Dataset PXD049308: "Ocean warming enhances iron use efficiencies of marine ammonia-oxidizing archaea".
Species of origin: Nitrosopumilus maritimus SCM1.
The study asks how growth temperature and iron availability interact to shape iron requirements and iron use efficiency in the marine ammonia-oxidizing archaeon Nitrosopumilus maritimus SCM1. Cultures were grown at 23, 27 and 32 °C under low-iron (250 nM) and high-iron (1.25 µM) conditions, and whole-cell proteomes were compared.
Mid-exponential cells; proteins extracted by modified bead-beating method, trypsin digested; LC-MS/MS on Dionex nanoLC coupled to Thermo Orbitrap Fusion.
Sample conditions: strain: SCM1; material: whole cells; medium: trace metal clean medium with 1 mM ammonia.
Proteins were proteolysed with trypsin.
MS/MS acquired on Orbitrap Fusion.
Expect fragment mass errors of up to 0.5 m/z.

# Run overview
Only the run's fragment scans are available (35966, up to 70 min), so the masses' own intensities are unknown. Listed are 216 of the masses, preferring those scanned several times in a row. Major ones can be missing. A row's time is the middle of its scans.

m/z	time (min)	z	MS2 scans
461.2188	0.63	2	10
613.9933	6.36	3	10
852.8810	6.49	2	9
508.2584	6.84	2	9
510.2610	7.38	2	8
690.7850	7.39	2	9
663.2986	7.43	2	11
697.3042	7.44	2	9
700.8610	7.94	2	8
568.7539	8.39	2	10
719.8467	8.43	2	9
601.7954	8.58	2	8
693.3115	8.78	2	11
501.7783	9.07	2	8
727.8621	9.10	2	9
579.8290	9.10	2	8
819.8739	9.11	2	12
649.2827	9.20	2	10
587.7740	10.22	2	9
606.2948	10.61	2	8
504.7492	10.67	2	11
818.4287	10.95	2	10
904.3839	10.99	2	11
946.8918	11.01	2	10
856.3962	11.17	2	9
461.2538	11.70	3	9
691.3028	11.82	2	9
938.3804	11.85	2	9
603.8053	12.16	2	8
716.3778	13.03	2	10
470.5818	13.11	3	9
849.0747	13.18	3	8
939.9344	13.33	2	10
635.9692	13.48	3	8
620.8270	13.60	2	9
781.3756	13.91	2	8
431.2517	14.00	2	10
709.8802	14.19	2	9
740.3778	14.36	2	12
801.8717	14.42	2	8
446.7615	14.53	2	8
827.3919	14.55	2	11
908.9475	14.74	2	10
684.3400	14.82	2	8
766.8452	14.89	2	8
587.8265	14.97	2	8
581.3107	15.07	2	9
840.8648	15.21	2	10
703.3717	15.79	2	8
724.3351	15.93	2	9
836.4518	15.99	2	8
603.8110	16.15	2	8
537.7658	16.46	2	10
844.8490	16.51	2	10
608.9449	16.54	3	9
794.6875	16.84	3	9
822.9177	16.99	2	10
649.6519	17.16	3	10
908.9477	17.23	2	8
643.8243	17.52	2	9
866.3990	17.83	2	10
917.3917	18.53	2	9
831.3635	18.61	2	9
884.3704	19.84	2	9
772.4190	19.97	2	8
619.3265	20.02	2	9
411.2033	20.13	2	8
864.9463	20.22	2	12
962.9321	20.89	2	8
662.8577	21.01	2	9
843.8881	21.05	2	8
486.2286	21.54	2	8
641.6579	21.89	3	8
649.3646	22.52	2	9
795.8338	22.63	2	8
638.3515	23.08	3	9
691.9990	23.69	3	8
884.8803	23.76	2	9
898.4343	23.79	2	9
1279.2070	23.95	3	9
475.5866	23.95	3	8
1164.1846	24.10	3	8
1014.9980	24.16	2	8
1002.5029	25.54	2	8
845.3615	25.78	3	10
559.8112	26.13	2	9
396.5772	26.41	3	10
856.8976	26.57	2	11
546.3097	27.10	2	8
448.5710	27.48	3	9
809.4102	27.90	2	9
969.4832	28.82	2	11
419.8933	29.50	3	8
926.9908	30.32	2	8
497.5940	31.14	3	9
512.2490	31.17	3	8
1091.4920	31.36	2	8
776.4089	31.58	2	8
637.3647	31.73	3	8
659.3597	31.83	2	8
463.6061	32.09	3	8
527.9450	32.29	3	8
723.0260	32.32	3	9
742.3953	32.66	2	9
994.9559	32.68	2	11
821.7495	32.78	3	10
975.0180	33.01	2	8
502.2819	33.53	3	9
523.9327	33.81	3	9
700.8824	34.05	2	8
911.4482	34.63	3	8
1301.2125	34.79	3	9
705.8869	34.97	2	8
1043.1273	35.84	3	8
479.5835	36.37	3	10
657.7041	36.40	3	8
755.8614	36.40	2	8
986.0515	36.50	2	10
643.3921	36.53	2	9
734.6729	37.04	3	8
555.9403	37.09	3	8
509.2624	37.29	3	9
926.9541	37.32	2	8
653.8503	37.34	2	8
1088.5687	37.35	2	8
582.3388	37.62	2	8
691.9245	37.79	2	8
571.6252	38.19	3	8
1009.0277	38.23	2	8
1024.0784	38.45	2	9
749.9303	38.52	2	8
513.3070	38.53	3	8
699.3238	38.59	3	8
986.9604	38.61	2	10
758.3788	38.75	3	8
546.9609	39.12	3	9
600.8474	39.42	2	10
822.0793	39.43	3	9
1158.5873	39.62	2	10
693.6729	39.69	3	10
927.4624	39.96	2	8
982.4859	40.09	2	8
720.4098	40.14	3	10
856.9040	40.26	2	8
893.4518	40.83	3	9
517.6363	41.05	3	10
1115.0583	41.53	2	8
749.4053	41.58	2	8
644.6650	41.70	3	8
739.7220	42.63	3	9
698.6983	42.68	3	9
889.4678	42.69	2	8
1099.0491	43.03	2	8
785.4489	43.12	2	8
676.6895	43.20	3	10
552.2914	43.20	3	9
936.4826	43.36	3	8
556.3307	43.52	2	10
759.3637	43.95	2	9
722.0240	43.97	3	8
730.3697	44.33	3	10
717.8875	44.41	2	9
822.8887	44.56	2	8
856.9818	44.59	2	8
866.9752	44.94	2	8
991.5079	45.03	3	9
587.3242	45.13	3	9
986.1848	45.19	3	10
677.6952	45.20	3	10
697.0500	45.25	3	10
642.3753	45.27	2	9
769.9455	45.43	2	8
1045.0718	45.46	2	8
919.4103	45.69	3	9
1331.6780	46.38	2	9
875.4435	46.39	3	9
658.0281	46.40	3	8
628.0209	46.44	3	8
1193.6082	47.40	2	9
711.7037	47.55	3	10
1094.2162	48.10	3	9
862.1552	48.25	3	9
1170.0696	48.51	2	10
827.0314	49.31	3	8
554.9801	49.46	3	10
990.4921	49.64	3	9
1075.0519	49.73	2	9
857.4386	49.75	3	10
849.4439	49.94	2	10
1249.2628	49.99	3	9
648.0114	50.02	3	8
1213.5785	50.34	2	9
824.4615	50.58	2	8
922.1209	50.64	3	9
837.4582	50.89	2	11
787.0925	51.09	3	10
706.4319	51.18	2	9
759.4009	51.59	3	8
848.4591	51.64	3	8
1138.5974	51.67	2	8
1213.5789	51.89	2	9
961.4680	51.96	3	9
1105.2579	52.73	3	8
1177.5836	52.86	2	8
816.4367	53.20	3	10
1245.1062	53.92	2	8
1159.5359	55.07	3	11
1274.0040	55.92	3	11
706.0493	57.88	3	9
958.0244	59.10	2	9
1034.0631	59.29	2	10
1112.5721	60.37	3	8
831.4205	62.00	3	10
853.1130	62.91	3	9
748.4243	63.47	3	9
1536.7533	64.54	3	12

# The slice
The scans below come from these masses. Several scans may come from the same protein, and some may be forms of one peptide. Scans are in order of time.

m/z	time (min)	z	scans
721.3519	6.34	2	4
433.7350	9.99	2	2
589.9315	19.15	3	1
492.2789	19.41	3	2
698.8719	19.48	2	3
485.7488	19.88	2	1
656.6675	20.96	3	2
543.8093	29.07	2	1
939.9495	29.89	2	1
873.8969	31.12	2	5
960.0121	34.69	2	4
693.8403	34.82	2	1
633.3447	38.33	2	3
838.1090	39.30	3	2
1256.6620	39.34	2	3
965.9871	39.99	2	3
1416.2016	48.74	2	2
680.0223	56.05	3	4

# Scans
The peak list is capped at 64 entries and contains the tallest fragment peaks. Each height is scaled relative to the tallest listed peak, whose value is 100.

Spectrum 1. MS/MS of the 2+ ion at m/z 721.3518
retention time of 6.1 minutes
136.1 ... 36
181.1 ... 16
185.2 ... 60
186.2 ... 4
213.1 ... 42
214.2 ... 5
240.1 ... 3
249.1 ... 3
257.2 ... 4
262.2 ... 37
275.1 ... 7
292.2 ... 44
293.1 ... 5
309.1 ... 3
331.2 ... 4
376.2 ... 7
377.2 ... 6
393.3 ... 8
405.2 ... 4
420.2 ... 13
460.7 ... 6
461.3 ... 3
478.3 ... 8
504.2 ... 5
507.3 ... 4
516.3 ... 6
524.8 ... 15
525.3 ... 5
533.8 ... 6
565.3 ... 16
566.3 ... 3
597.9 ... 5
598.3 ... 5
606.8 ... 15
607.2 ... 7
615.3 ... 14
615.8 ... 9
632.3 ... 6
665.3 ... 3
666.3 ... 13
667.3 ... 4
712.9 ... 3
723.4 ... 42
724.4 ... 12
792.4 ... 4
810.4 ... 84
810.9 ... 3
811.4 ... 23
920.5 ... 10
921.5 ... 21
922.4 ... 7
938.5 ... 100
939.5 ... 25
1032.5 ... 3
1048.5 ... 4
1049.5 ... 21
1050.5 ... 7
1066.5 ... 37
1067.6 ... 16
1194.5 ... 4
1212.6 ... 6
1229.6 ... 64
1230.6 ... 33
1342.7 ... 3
Top hit: VIYQQSGTSTDSR 0.99
Assignments:
136.1 imm Y
185.2 a2
213.1 b2
262.2 y2
376.2 b3
377.2 y3
460.7 y9-H2O²⁺
478.3 y4
504.2 b4
524.8 y10-H2O²⁺
533.8 y10²⁺
565.3 y5
566.3 y5 iso1
615.3 b5-NH3
615.8 y11²⁺
632.3 b5
666.3 y6
667.3 y6 iso1
723.4 y7
724.4 y7 iso1
792.4 y8-H2O
810.4 y8
920.5 y9-H2O
921.5 y9-NH3
922.4 y9-NH3 iso1
938.5 y9
939.5 y9 iso1
1049.5 y10-NH3
1050.5 y10-NH3 iso1
1066.5 y10
1067.6 y10 iso1
1212.6 y11-NH3
1229.6 y11
1230.6 y11 iso1
1342.7 y12

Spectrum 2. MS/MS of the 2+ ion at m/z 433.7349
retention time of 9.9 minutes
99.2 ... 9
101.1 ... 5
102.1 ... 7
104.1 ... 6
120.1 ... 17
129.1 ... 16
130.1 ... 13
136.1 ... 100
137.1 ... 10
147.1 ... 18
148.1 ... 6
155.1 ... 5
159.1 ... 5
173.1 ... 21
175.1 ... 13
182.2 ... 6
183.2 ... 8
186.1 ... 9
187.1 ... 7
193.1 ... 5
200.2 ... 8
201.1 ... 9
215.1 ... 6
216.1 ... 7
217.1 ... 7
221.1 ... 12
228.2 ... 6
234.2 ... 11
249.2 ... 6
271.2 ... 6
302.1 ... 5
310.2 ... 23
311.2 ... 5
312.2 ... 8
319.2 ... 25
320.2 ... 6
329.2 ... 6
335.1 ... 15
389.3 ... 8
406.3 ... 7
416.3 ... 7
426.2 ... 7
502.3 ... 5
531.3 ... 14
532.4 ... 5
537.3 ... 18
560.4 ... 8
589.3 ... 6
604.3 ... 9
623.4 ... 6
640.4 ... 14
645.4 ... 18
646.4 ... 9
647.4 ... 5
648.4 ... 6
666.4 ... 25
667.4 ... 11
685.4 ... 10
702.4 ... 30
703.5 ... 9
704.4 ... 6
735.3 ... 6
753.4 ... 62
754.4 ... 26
Top hit: LSEGGLYK 0.99
Assignments:
129.1 y1-H2O
136.1 imm Y
147.1 y1
173.1 a2
183.2 b2-H2O
201.1 b2
302.1 a3
310.2 y2
312.2 b3-H2O
406.3 y3-NH3
426.2 b5-H2O
537.3 y5
648.4 y6-H2O
666.4 y6
667.4 y6 iso1
702.4 b7-H2O
703.5 b7-H2O iso1
735.3 y7-H2O
753.4 y7
754.4 y7 iso1

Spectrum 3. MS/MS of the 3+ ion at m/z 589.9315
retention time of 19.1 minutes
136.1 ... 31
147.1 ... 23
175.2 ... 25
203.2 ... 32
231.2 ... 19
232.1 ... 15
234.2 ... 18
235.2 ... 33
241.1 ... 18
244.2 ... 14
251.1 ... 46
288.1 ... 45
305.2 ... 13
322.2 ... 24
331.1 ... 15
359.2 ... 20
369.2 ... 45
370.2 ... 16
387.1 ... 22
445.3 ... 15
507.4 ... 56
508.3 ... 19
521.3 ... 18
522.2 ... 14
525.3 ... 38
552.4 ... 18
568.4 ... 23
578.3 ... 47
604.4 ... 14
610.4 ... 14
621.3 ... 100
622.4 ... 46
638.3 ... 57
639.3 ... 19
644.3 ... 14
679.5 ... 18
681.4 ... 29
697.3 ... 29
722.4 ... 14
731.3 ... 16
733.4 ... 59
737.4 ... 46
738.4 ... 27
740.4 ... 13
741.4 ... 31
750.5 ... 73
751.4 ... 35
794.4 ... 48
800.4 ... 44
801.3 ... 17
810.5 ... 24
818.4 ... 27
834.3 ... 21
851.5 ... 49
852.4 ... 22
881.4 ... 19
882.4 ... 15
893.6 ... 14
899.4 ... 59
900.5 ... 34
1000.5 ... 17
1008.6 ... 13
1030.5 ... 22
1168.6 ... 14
Top hit: DYPHMSSVTENGQFR 0.99
Assignments:
136.1 imm Y
175.2 y1
251.1 a2
305.2 y2-NH3
322.2 y2
507.4 y4
508.3 y4 iso1
604.4 y5-NH3
621.3 y5
622.4 y5 iso1
644.3 b5
731.3 b6
750.5 y6
751.4 y6 iso1
818.4 b7
851.5 y7
852.4 y7 iso1
1000.5 b9-H2O

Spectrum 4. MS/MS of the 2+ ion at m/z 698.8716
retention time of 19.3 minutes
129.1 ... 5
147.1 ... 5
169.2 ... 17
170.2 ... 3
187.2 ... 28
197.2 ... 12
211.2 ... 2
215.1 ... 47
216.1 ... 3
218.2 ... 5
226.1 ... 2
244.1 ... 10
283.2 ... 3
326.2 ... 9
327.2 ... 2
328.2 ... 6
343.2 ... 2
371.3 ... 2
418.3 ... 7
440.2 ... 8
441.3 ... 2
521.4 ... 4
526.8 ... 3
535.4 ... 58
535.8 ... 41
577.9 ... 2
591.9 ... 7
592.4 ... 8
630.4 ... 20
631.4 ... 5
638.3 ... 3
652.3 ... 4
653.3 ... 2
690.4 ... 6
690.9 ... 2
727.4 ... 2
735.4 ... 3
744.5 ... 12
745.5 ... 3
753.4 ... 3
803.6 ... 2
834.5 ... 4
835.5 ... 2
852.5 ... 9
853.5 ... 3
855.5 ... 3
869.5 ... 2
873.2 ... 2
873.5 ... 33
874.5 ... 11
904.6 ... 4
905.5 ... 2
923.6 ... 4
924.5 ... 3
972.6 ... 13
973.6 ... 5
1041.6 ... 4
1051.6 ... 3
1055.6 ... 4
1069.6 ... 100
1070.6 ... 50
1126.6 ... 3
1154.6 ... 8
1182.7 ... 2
Top hit: DVIPVENPDTVAK 0.99
Assignments:
129.1 y1-H2O
147.1 y1
187.2 a2
197.2 b2-H2O
215.1 b2
218.2 y2
328.2 b3
418.3 y4
535.4 y10²⁺
591.9 y11²⁺
630.4 y6
631.4 y6 iso1
727.4 y7-NH3
744.5 y7
745.5 y7 iso1
855.5 y8-H2O
873.5 y8
874.5 y8 iso1
972.6 y9
973.6 y9 iso1
1051.6 y10-H2O
1069.6 y10
1070.6 y10 iso1
1182.7 y11

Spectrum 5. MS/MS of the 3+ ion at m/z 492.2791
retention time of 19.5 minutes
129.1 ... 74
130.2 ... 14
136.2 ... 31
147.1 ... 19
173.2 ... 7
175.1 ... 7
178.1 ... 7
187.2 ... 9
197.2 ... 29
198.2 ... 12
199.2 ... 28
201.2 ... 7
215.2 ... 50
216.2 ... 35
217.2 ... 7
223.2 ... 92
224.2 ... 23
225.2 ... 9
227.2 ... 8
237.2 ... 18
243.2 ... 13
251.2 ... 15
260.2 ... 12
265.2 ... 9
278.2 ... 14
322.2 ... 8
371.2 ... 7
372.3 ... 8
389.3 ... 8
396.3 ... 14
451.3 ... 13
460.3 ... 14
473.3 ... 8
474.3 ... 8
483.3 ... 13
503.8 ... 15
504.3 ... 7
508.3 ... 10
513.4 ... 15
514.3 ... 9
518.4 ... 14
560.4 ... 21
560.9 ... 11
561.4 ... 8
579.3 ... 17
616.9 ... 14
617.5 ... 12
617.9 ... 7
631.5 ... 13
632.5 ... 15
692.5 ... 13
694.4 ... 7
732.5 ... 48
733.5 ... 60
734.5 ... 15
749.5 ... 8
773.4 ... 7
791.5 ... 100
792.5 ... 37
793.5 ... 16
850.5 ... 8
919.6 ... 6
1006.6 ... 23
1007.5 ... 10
Top hit: EIIISKPSVTEMK 0.99
Assignments:
129.1 y1-H2O
147.1 y1
215.2 a2
243.2 b2
260.2 y2-H2O
278.2 y2
389.3 y3-H2O
396.3 y7²⁺
451.3 b4-H2O or y8-H2O²⁺
460.3 y8²⁺
503.8 y9²⁺
508.3 y4
560.4 y10²⁺
616.9 y11²⁺
694.4 y6
773.4 y7-H2O
791.5 y7
792.5 y7 iso1
919.6 y8
1006.6 y9
1007.5 y9 iso1

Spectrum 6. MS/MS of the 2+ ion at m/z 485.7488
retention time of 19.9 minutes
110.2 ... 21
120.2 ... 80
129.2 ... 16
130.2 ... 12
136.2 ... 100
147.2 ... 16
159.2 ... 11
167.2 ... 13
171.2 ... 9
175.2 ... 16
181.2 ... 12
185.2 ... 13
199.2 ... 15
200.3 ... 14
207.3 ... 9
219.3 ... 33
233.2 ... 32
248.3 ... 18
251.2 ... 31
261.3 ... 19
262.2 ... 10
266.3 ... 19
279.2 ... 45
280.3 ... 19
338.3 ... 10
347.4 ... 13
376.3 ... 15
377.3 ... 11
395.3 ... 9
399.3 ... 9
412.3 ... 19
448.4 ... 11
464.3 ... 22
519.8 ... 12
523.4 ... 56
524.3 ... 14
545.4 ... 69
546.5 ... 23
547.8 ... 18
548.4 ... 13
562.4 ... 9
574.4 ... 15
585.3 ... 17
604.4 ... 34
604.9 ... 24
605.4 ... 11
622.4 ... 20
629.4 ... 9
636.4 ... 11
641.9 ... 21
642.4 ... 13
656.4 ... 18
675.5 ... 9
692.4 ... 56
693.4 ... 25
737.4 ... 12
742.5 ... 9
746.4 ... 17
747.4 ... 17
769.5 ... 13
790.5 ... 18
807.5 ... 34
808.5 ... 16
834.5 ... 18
Top hit: YDFPTVTK 0.99
Assignments:
120.2 imm F
129.2 y1-H2O
147.2 y1
248.3 y2
251.2 a2
279.2 b2
347.4 y3
448.4 y4
523.4 b4
524.3 b4 iso1
545.4 y5
546.5 y5 iso1
675.5 y6-NH3
692.4 y6
693.4 y6 iso1
790.5 y7-NH3
807.5 y7
808.5 y7 iso1

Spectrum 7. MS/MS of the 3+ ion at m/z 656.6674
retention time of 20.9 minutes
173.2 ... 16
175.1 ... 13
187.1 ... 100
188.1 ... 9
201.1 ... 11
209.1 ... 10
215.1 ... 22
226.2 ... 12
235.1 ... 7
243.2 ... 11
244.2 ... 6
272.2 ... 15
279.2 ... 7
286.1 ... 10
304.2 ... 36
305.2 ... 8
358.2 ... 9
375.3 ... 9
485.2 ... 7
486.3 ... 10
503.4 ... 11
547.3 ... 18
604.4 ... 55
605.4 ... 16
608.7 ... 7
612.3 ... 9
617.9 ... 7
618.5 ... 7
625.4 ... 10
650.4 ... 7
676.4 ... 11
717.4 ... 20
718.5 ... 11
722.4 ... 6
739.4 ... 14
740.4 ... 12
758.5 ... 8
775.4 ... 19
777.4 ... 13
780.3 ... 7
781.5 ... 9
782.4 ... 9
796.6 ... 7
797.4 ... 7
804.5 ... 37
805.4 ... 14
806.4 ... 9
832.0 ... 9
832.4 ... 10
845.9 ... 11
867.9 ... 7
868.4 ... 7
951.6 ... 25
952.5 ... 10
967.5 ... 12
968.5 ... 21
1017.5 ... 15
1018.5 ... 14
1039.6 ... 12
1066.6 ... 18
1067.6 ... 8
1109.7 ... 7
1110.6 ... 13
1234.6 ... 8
Top hit: NKPIATNYDFSITQNNK 0.99
Assignments:
215.1 a2
226.2 b2-NH3
243.2 b2
304.2 b6-H2O²⁺
358.2 y3-NH3
375.3 y3
485.2 y4-H2O
486.3 y4-NH3
503.4 y4
604.4 y5
605.4 y5 iso1
625.4 b6
717.4 y6
718.5 y6 iso1
722.4 b7-NH3
739.4 b7
758.5 y13²⁺
797.4 b14²⁺
804.5 y7
805.4 y7 iso1
951.6 y8
952.5 y8 iso1
1017.5 b9
1066.6 y9
1067.6 y9 iso1
1234.6 b11-NH3

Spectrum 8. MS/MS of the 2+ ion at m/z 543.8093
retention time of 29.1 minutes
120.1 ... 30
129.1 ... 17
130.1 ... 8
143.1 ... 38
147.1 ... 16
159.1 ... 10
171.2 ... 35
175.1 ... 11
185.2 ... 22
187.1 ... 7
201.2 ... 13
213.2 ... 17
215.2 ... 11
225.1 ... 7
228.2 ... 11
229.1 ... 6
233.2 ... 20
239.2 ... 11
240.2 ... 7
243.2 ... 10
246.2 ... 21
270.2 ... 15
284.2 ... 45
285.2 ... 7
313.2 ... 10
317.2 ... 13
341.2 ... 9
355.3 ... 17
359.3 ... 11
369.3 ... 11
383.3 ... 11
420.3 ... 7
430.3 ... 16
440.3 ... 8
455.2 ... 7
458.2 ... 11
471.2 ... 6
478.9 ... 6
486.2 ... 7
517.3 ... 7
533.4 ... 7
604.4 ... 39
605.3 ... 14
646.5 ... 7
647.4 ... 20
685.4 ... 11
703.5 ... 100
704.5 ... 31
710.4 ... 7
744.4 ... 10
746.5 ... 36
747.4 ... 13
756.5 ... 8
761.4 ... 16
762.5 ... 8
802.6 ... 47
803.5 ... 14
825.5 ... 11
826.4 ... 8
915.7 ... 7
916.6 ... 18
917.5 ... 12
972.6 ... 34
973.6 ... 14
Top hit: GIGIVNINMR 0.99
Assignments:
143.1 a2
171.2 b2
175.1 y1
228.2 b3
313.2 a4
341.2 b4
420.3 y3
430.3 y7²⁺
440.3 b5
533.4 y4
647.4 y5
746.5 y6
747.4 y6 iso1
916.6 y8
917.5 y8 iso1

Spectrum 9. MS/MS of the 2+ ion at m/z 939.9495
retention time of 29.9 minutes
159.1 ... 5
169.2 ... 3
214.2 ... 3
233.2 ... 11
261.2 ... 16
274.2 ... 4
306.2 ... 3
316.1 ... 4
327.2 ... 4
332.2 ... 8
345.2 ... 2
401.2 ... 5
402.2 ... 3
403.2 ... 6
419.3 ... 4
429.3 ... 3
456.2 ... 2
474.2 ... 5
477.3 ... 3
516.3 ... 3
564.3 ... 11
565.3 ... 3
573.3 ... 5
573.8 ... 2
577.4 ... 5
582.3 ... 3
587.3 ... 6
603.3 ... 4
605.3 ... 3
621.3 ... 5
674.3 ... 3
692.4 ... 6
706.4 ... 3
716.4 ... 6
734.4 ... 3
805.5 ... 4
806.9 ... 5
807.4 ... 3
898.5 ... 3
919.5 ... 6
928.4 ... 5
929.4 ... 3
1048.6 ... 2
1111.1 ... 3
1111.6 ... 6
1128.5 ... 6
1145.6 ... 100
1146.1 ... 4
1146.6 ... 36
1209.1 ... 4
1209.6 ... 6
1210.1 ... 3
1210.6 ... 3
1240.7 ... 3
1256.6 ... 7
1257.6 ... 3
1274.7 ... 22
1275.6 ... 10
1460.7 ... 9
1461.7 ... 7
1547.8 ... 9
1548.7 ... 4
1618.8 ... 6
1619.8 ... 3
Top hit: IFASWEPENLQSGSDAK 0.99
Assignments:
159.1 imm W
233.2 a2
261.2 b2
316.1 y3-NH3
332.2 b3
401.2 b4-H2O
419.3 b4
477.3 y5
564.3 y6
565.3 y6 iso1
573.3 y11²⁺
577.4 a5
587.3 b5-H2O
605.3 b5
674.3 y7-H2O
692.4 y7
706.4 a6
716.4 b6-H2O
734.4 b6
805.5 y8
919.5 y9
1048.6 y10
1128.5 y11-NH3
1145.6 y11
1256.6 y12-H2O
1274.7 y12
1275.6 y12 iso1
1460.7 y13
1461.7 y13 iso1
1547.8 y14
1548.7 y14 iso1
1618.8 y15
1619.8 y15 iso1

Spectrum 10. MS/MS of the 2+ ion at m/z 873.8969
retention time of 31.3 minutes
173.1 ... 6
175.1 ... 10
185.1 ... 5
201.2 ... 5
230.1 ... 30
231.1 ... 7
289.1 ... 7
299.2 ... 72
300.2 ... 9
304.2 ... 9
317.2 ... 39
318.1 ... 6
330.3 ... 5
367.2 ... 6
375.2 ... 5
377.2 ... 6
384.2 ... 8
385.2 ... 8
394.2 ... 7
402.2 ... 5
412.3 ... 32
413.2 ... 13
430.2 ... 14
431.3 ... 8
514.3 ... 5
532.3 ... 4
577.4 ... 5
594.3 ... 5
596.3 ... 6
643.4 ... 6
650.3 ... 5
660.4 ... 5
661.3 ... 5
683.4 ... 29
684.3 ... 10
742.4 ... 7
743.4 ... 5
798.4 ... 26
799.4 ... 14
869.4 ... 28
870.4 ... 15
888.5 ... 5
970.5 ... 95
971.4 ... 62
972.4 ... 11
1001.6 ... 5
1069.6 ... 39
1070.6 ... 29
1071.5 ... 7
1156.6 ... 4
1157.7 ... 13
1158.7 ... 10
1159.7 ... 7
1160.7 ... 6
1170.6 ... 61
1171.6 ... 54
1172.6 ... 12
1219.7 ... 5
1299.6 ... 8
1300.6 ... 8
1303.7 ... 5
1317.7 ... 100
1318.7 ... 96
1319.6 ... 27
Top hit: DNSIFTVTADSYEER 0.99
Assignments:
175.1 y1
230.1 b2
289.1 a3
299.2 b3-H2O
304.2 y2
317.2 b3
402.2 a4
412.3 b4-H2O
430.2 b4
577.4 b5
596.3 y4
660.4 b6-H2O
661.3 b6-NH3
683.4 y5
684.3 y5 iso1
798.4 y6
799.4 y6 iso1
869.4 y7
870.4 y7 iso1
970.5 y8
971.4 y8 iso1
1069.6 y9
1070.6 y9 iso1
1170.6 y10
1171.6 y10 iso1
1299.6 y11-H2O
1317.7 y11
1318.7 y11 iso1

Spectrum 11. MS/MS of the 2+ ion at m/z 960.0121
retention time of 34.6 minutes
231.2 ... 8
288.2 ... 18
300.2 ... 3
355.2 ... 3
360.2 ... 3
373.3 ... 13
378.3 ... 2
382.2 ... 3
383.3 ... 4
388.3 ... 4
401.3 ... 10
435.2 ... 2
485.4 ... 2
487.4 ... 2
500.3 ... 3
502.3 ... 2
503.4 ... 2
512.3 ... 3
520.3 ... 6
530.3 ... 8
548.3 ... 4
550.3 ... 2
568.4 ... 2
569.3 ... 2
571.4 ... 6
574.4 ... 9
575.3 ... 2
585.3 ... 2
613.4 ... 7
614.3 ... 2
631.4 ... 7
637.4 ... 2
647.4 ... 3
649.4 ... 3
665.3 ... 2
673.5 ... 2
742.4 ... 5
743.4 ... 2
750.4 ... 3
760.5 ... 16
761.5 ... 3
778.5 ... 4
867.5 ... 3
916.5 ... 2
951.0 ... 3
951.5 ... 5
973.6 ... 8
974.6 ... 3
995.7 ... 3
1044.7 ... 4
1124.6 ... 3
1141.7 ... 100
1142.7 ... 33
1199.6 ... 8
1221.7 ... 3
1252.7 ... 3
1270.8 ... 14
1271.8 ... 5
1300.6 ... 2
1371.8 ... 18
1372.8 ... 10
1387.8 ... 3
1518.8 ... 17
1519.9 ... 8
Top hit: TEGIFTEPAGGVSVSVLQK 0.99
Assignments:
231.2 b2
288.2 b3
373.3 a4
383.3 b4-H2O
388.3 y3
401.3 b4
487.4 y4
520.3 a5
530.3 b5-H2O
548.3 b5
571.4 y12²⁺
574.4 y5
575.3 y5 iso1
631.4 b6-H2O
649.4 b6
673.5 y6
742.4 y7-H2O
750.4 a7
760.5 y7
761.5 y7 iso1
778.5 b7
951.0 parent-H2O²⁺
973.6 y10
974.6 y10 iso1
1044.7 y11
1124.6 y12-NH3
1141.7 y12
1142.7 y12 iso1
1252.7 y13-H2O
1270.8 y13
1271.8 y13 iso1
1371.8 y14
1372.8 y14 iso1
1518.8 y15
1519.9 y15 iso1

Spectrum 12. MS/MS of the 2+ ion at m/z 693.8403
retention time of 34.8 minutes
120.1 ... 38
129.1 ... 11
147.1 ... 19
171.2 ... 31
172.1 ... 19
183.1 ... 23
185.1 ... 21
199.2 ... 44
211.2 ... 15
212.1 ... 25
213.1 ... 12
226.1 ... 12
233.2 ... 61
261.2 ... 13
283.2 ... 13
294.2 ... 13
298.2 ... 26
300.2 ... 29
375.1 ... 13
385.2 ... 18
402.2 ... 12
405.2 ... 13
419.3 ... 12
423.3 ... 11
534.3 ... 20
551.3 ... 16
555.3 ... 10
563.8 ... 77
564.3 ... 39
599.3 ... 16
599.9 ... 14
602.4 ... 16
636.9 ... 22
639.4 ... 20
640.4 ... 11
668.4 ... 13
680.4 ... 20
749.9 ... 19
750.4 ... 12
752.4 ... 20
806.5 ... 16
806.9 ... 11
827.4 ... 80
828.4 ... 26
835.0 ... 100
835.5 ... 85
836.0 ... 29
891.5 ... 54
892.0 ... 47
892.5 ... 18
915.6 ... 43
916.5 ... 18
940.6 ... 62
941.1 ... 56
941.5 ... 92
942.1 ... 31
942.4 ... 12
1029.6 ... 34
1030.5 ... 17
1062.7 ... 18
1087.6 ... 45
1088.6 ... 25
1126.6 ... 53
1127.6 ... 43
Top hit: GNQFLFEQEFK 0.99
Assignments:
120.1 imm F
129.1 y1-H2O
147.1 y1
172.1 b2
283.2 b3-NH3
294.2 y2
300.2 b3
405.2 y3-H2O or y6-H2O²⁺
419.3 a4
423.3 y3
534.3 y4-NH3
551.3 y4
680.4 y5
827.4 y6
828.4 y6 iso1
940.6 y7
1087.6 y8
1088.6 y8 iso1

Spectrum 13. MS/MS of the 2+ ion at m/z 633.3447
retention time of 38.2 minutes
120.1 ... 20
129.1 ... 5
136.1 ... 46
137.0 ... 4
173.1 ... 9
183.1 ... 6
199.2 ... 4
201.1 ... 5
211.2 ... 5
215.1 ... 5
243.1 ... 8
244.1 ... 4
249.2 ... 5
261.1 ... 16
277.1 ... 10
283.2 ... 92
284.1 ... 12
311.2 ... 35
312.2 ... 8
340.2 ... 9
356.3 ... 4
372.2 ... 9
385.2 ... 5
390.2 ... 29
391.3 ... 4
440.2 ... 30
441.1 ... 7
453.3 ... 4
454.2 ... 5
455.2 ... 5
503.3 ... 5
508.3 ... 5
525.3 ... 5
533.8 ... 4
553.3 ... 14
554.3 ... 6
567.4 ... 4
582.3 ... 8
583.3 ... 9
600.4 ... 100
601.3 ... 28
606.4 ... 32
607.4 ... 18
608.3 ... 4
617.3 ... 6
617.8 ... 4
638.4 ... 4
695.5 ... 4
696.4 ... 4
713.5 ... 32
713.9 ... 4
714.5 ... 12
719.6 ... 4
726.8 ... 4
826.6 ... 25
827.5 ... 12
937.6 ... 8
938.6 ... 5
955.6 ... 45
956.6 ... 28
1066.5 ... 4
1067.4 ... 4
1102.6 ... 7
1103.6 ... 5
Top hit: YFELLPIENK 0.99
Assignments:
120.1 imm F
129.1 y1-H2O
243.1 y2-H2O
261.1 y2
283.2 a2
311.2 b2
372.2 y3-H2O
390.2 y3
391.3 y3 iso1
440.2 b3
441.1 b3 iso1
503.3 y4
525.3 a4
553.3 b4
554.3 b4 iso1
582.3 y5-H2O
583.3 y5-NH3
600.4 y5
601.3 y5 iso1
638.4 a5
695.5 y6-H2O
713.5 y6
826.6 y7
827.5 y7 iso1
937.6 y8-H2O
955.6 y8
956.6 y8 iso1

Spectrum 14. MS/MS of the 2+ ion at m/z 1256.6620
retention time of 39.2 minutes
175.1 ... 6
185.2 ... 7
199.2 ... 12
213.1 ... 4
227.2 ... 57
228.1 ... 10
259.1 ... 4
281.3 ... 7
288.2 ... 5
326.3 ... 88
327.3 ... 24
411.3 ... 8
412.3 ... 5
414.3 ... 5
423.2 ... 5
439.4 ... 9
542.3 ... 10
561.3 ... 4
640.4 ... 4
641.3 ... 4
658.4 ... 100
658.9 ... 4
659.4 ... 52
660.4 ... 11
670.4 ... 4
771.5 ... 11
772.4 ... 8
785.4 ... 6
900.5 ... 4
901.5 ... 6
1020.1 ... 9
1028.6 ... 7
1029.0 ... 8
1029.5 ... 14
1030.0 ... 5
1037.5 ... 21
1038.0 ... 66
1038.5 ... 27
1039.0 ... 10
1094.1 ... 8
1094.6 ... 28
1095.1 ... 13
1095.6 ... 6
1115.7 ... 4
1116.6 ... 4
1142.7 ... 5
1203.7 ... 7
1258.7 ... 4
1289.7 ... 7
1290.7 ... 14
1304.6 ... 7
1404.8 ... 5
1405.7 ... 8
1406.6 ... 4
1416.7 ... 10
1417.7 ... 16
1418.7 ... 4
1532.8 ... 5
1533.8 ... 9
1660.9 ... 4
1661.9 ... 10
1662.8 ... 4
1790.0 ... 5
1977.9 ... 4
Top hit: IIVIPSTQQQDSSSQEIPSWIR 0.98
Assignments:
175.1 y1
199.2 a2
227.2 b2
288.2 y2
326.3 b3
411.3 a4
439.4 b4
561.3 y4
640.4 y5-H2O
641.3 y5-NH3
658.4 y5
771.5 y6
900.5 y7
1028.6 y8
1037.5 y18²⁺
1094.1 y19²⁺
1115.7 y9
1289.7 y11
1404.8 y12
1532.8 y13
1660.9 y14

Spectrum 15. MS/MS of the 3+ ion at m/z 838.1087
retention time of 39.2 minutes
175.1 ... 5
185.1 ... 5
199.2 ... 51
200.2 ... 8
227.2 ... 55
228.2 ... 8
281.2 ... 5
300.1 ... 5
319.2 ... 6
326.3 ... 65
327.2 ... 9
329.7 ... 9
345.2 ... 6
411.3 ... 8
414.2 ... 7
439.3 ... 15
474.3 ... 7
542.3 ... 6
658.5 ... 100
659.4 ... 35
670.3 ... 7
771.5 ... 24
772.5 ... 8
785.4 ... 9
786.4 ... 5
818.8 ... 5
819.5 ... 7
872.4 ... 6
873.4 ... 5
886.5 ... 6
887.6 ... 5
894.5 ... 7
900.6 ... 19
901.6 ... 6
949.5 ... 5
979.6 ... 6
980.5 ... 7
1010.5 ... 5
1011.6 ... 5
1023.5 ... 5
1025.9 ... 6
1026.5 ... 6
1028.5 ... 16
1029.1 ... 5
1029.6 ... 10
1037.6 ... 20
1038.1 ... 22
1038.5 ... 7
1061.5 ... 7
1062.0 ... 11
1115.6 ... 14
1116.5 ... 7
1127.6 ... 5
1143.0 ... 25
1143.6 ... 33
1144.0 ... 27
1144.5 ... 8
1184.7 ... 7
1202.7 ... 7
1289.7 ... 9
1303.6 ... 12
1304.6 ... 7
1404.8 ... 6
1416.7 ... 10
Same neutral mass as scan 14, at another charge and at about the same time. Shared peaks include that scan's y5, y6, y7, y8, y9, y11, y12 and y18²⁺.
Top hit: IIVIPSTQQQDSSSQEIPSWIR 0.99
Assignments:
175.1 y1
199.2 a2
227.2 b2
281.2 y4²⁺
326.3 b3
329.7 y5²⁺
411.3 a4
439.3 b4
474.3 y3
658.5 y5
659.4 y5 iso1
771.5 y6
772.5 y6 iso1
900.6 y7
901.6 y7 iso1
1010.5 y8-H2O
1028.5 y8
1037.6 y18²⁺
1115.6 y9
1116.5 y9 iso1
1143.6 y20²⁺
1202.7 y10
1289.7 y11
1404.8 y12

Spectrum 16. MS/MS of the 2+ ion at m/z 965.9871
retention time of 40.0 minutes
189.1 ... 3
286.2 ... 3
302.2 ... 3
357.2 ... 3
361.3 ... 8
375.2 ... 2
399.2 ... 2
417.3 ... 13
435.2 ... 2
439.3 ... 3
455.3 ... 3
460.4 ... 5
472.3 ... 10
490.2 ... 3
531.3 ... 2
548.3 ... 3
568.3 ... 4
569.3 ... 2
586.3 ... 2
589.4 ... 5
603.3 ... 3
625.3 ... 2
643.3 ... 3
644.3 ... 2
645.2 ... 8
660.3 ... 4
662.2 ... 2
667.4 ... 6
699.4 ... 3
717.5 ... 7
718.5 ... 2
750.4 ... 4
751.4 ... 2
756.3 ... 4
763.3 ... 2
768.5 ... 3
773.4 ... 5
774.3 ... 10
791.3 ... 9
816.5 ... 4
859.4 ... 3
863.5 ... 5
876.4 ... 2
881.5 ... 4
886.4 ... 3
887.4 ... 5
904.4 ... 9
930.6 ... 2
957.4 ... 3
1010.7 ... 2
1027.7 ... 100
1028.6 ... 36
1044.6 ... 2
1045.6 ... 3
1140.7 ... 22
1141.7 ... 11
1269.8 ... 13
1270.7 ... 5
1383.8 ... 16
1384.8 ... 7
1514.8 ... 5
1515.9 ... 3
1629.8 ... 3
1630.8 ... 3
Top hit: MGLDMNELPNVQEVTIK 0.99
Assignments:
189.1 b2
302.2 b3
361.3 y3
399.2 b4-H2O
417.3 b4
460.4 y4
548.3 b5
589.4 y5
645.2 b6-NH3
662.2 b6
699.4 y6-H2O
717.5 y6
718.5 y6 iso1
763.3 a7
773.4 b7-H2O
774.3 b7-NH3
791.3 b7
816.5 y7
876.4 a8
886.4 b8-H2O
887.4 b8-NH3
904.4 b8
930.6 y8
1010.7 y9-NH3
1027.7 y9
1028.6 y9 iso1
1140.7 y10
1141.7 y10 iso1
1269.8 y11
1270.7 y11 iso1
1383.8 y12
1384.8 y12 iso1
1514.8 y13
1515.9 y13 iso1
1629.8 y14
1630.8 y14 iso1

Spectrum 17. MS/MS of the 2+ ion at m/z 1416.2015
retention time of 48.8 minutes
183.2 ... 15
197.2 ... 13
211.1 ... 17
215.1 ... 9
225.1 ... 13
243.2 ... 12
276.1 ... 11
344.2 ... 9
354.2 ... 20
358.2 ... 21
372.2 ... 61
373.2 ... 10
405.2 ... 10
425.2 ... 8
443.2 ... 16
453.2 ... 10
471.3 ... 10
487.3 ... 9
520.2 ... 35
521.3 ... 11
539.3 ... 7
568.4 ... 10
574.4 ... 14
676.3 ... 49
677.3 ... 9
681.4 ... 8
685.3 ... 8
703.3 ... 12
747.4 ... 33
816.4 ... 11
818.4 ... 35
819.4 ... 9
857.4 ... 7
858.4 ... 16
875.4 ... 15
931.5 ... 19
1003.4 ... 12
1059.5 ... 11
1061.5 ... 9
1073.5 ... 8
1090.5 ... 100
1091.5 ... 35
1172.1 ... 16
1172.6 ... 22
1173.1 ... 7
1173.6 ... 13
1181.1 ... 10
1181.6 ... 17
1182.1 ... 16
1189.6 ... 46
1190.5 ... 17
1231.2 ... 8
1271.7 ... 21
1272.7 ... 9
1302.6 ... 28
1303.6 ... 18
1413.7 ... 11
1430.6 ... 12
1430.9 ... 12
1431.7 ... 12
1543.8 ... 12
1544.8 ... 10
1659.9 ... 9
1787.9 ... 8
Top hit: ELEVPIFSEEDIQLVSQQAGVDEEK 0.99
Assignments:
215.1 a2
225.1 b2-H2O
243.2 b2
276.1 y2
344.2 a3
354.2 b3-H2O
372.2 b3
373.2 b3 iso1
405.2 y3
443.2 a4
453.2 b4-H2O
471.3 b4
520.2 y4
521.3 y4 iso1
568.4 b5
676.3 y6
677.3 y6 iso1
681.4 b6
747.4 y7
857.4 y8-H2O
858.4 y8-NH3
875.4 y8
1003.4 y9
1073.5 y10-NH3
1090.5 y10
1091.5 y10 iso1
1172.1 y21-H2O²⁺
1173.6 b10
1181.6 y21²⁺
1189.6 y11
1190.5 y11 iso1
1302.6 y12
1303.6 y12 iso1
1413.7 y13-NH3
1543.8 y14
1544.8 y14 iso1
1787.9 y16

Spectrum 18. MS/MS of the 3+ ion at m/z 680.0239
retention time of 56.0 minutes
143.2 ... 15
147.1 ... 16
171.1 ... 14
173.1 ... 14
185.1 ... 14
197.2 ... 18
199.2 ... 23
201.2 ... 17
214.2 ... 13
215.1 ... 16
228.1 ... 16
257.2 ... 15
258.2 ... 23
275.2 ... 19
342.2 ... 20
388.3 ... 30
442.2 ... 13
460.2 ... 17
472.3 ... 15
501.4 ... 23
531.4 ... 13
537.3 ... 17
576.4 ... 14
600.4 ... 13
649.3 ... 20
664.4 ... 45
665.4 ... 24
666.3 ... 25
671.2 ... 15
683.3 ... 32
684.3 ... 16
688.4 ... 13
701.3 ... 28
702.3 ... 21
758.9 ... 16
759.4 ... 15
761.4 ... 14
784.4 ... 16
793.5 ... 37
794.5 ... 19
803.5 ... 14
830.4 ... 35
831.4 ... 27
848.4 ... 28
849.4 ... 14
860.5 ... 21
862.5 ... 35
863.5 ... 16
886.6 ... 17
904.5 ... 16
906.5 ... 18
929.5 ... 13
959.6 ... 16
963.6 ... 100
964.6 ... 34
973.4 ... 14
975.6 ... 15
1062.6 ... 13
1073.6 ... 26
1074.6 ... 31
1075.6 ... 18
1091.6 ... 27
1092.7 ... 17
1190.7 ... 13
Top hit: QIDDQTFVQGLEYLIQK 0.99
Assignments:
147.1 y1
214.2 a2
257.2 y2-H2O
258.2 y2-NH3
275.2 y2
388.3 y3
472.3 b4
501.4 y4
600.4 b5
664.4 y5
665.4 y5 iso1
683.3 b6-H2O
701.3 b6
793.5 y6
794.5 y6 iso1
830.4 b7-H2O
848.4 b7
849.4 b7 iso1
906.5 y7
929.5 b8-H2O
963.6 y8
964.6 y8 iso1
1073.6 y9-H2O
1074.6 y9-NH3
1091.6 y9
1092.7 y9 iso1
1190.7 y10

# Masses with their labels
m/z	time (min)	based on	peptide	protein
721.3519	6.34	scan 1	VIYQQSGTSTDSR	Secreted periplasmic Zn-dependent protease (A9A1M8)
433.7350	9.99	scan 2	LSEGGLYK	Secreted periplasmic Zn-dependent protease (A9A1M8)
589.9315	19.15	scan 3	DYPHMSSVTENGQFR	Secreted periplasmic Zn-dependent protease (A9A1M8)
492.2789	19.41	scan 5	EIIISKPSVTEMK	nac
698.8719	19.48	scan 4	DVIPVENPDTVAK	Threonine synthase (A9A4Z1)
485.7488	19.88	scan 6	YDFPTVTK	Threonine synthase (A9A4Z1)
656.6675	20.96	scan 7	NKPIATNYDFSITQNNK	Secreted periplasmic Zn-dependent protease (A9A1M8)
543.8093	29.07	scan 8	GIGIVNINMR	Threonine synthase (A9A4Z1)
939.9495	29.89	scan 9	IFASWEPENLQSGSDAK	Secreted periplasmic Zn-dependent protease (A9A1M8)
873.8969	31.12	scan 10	DNSIFTVTADSYEER	nac
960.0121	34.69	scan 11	TEGIFTEPAGGVSVSVLQK	Threonine synthase (A9A4Z1)
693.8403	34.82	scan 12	GNQFLFEQEFK	Secreted periplasmic Zn-dependent protease (A9A1M8)
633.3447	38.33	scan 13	YFELLPIENK	Threonine synthase (A9A4Z1)
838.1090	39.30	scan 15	IIVIPSTQQQDSSSQEIPSWIR	Secreted periplasmic Zn-dependent protease (A9A1M8)
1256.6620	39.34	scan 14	IIVIPSTQQQDSSSQEIPSWIR	Secreted periplasmic Zn-dependent protease (A9A1M8)
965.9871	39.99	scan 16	MGLDMNELPNVQEVTIK	nac
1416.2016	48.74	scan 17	ELEVPIFSEEDIQLVSQQAGVDEEK	nac
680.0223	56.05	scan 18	QIDDQTFVQGLEYLIQK	Secreted periplasmic Zn-dependent protease (A9A1M8)

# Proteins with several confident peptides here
- Scans 1, 2, 3, 7, 9, 12, 14, 15 and 18: 8 peptides of Secreted periplasmic Zn-dependent protease (Nmar_1647, A9A1M8). These scans cover residues 100-110, 157-164, 324-355, 367-396, 479-500 and 510-526 of its 531 residues.
- Scans 4, 6, 8, 11 and 13: 5 peptides of Threonine synthase (Nmar_1549, A9A4Z1). These scans cover residues 34-41, 54-63, 192-201, 282-294 and 336-354 of its 404 residues.
- Scans 5, 10, 16 and 17: 4 peptides of Nascent polypeptide-associated complex protein (nac, A9A620). These scans cover residues 16-32, 37-49 and 52-91 of its 113 residues.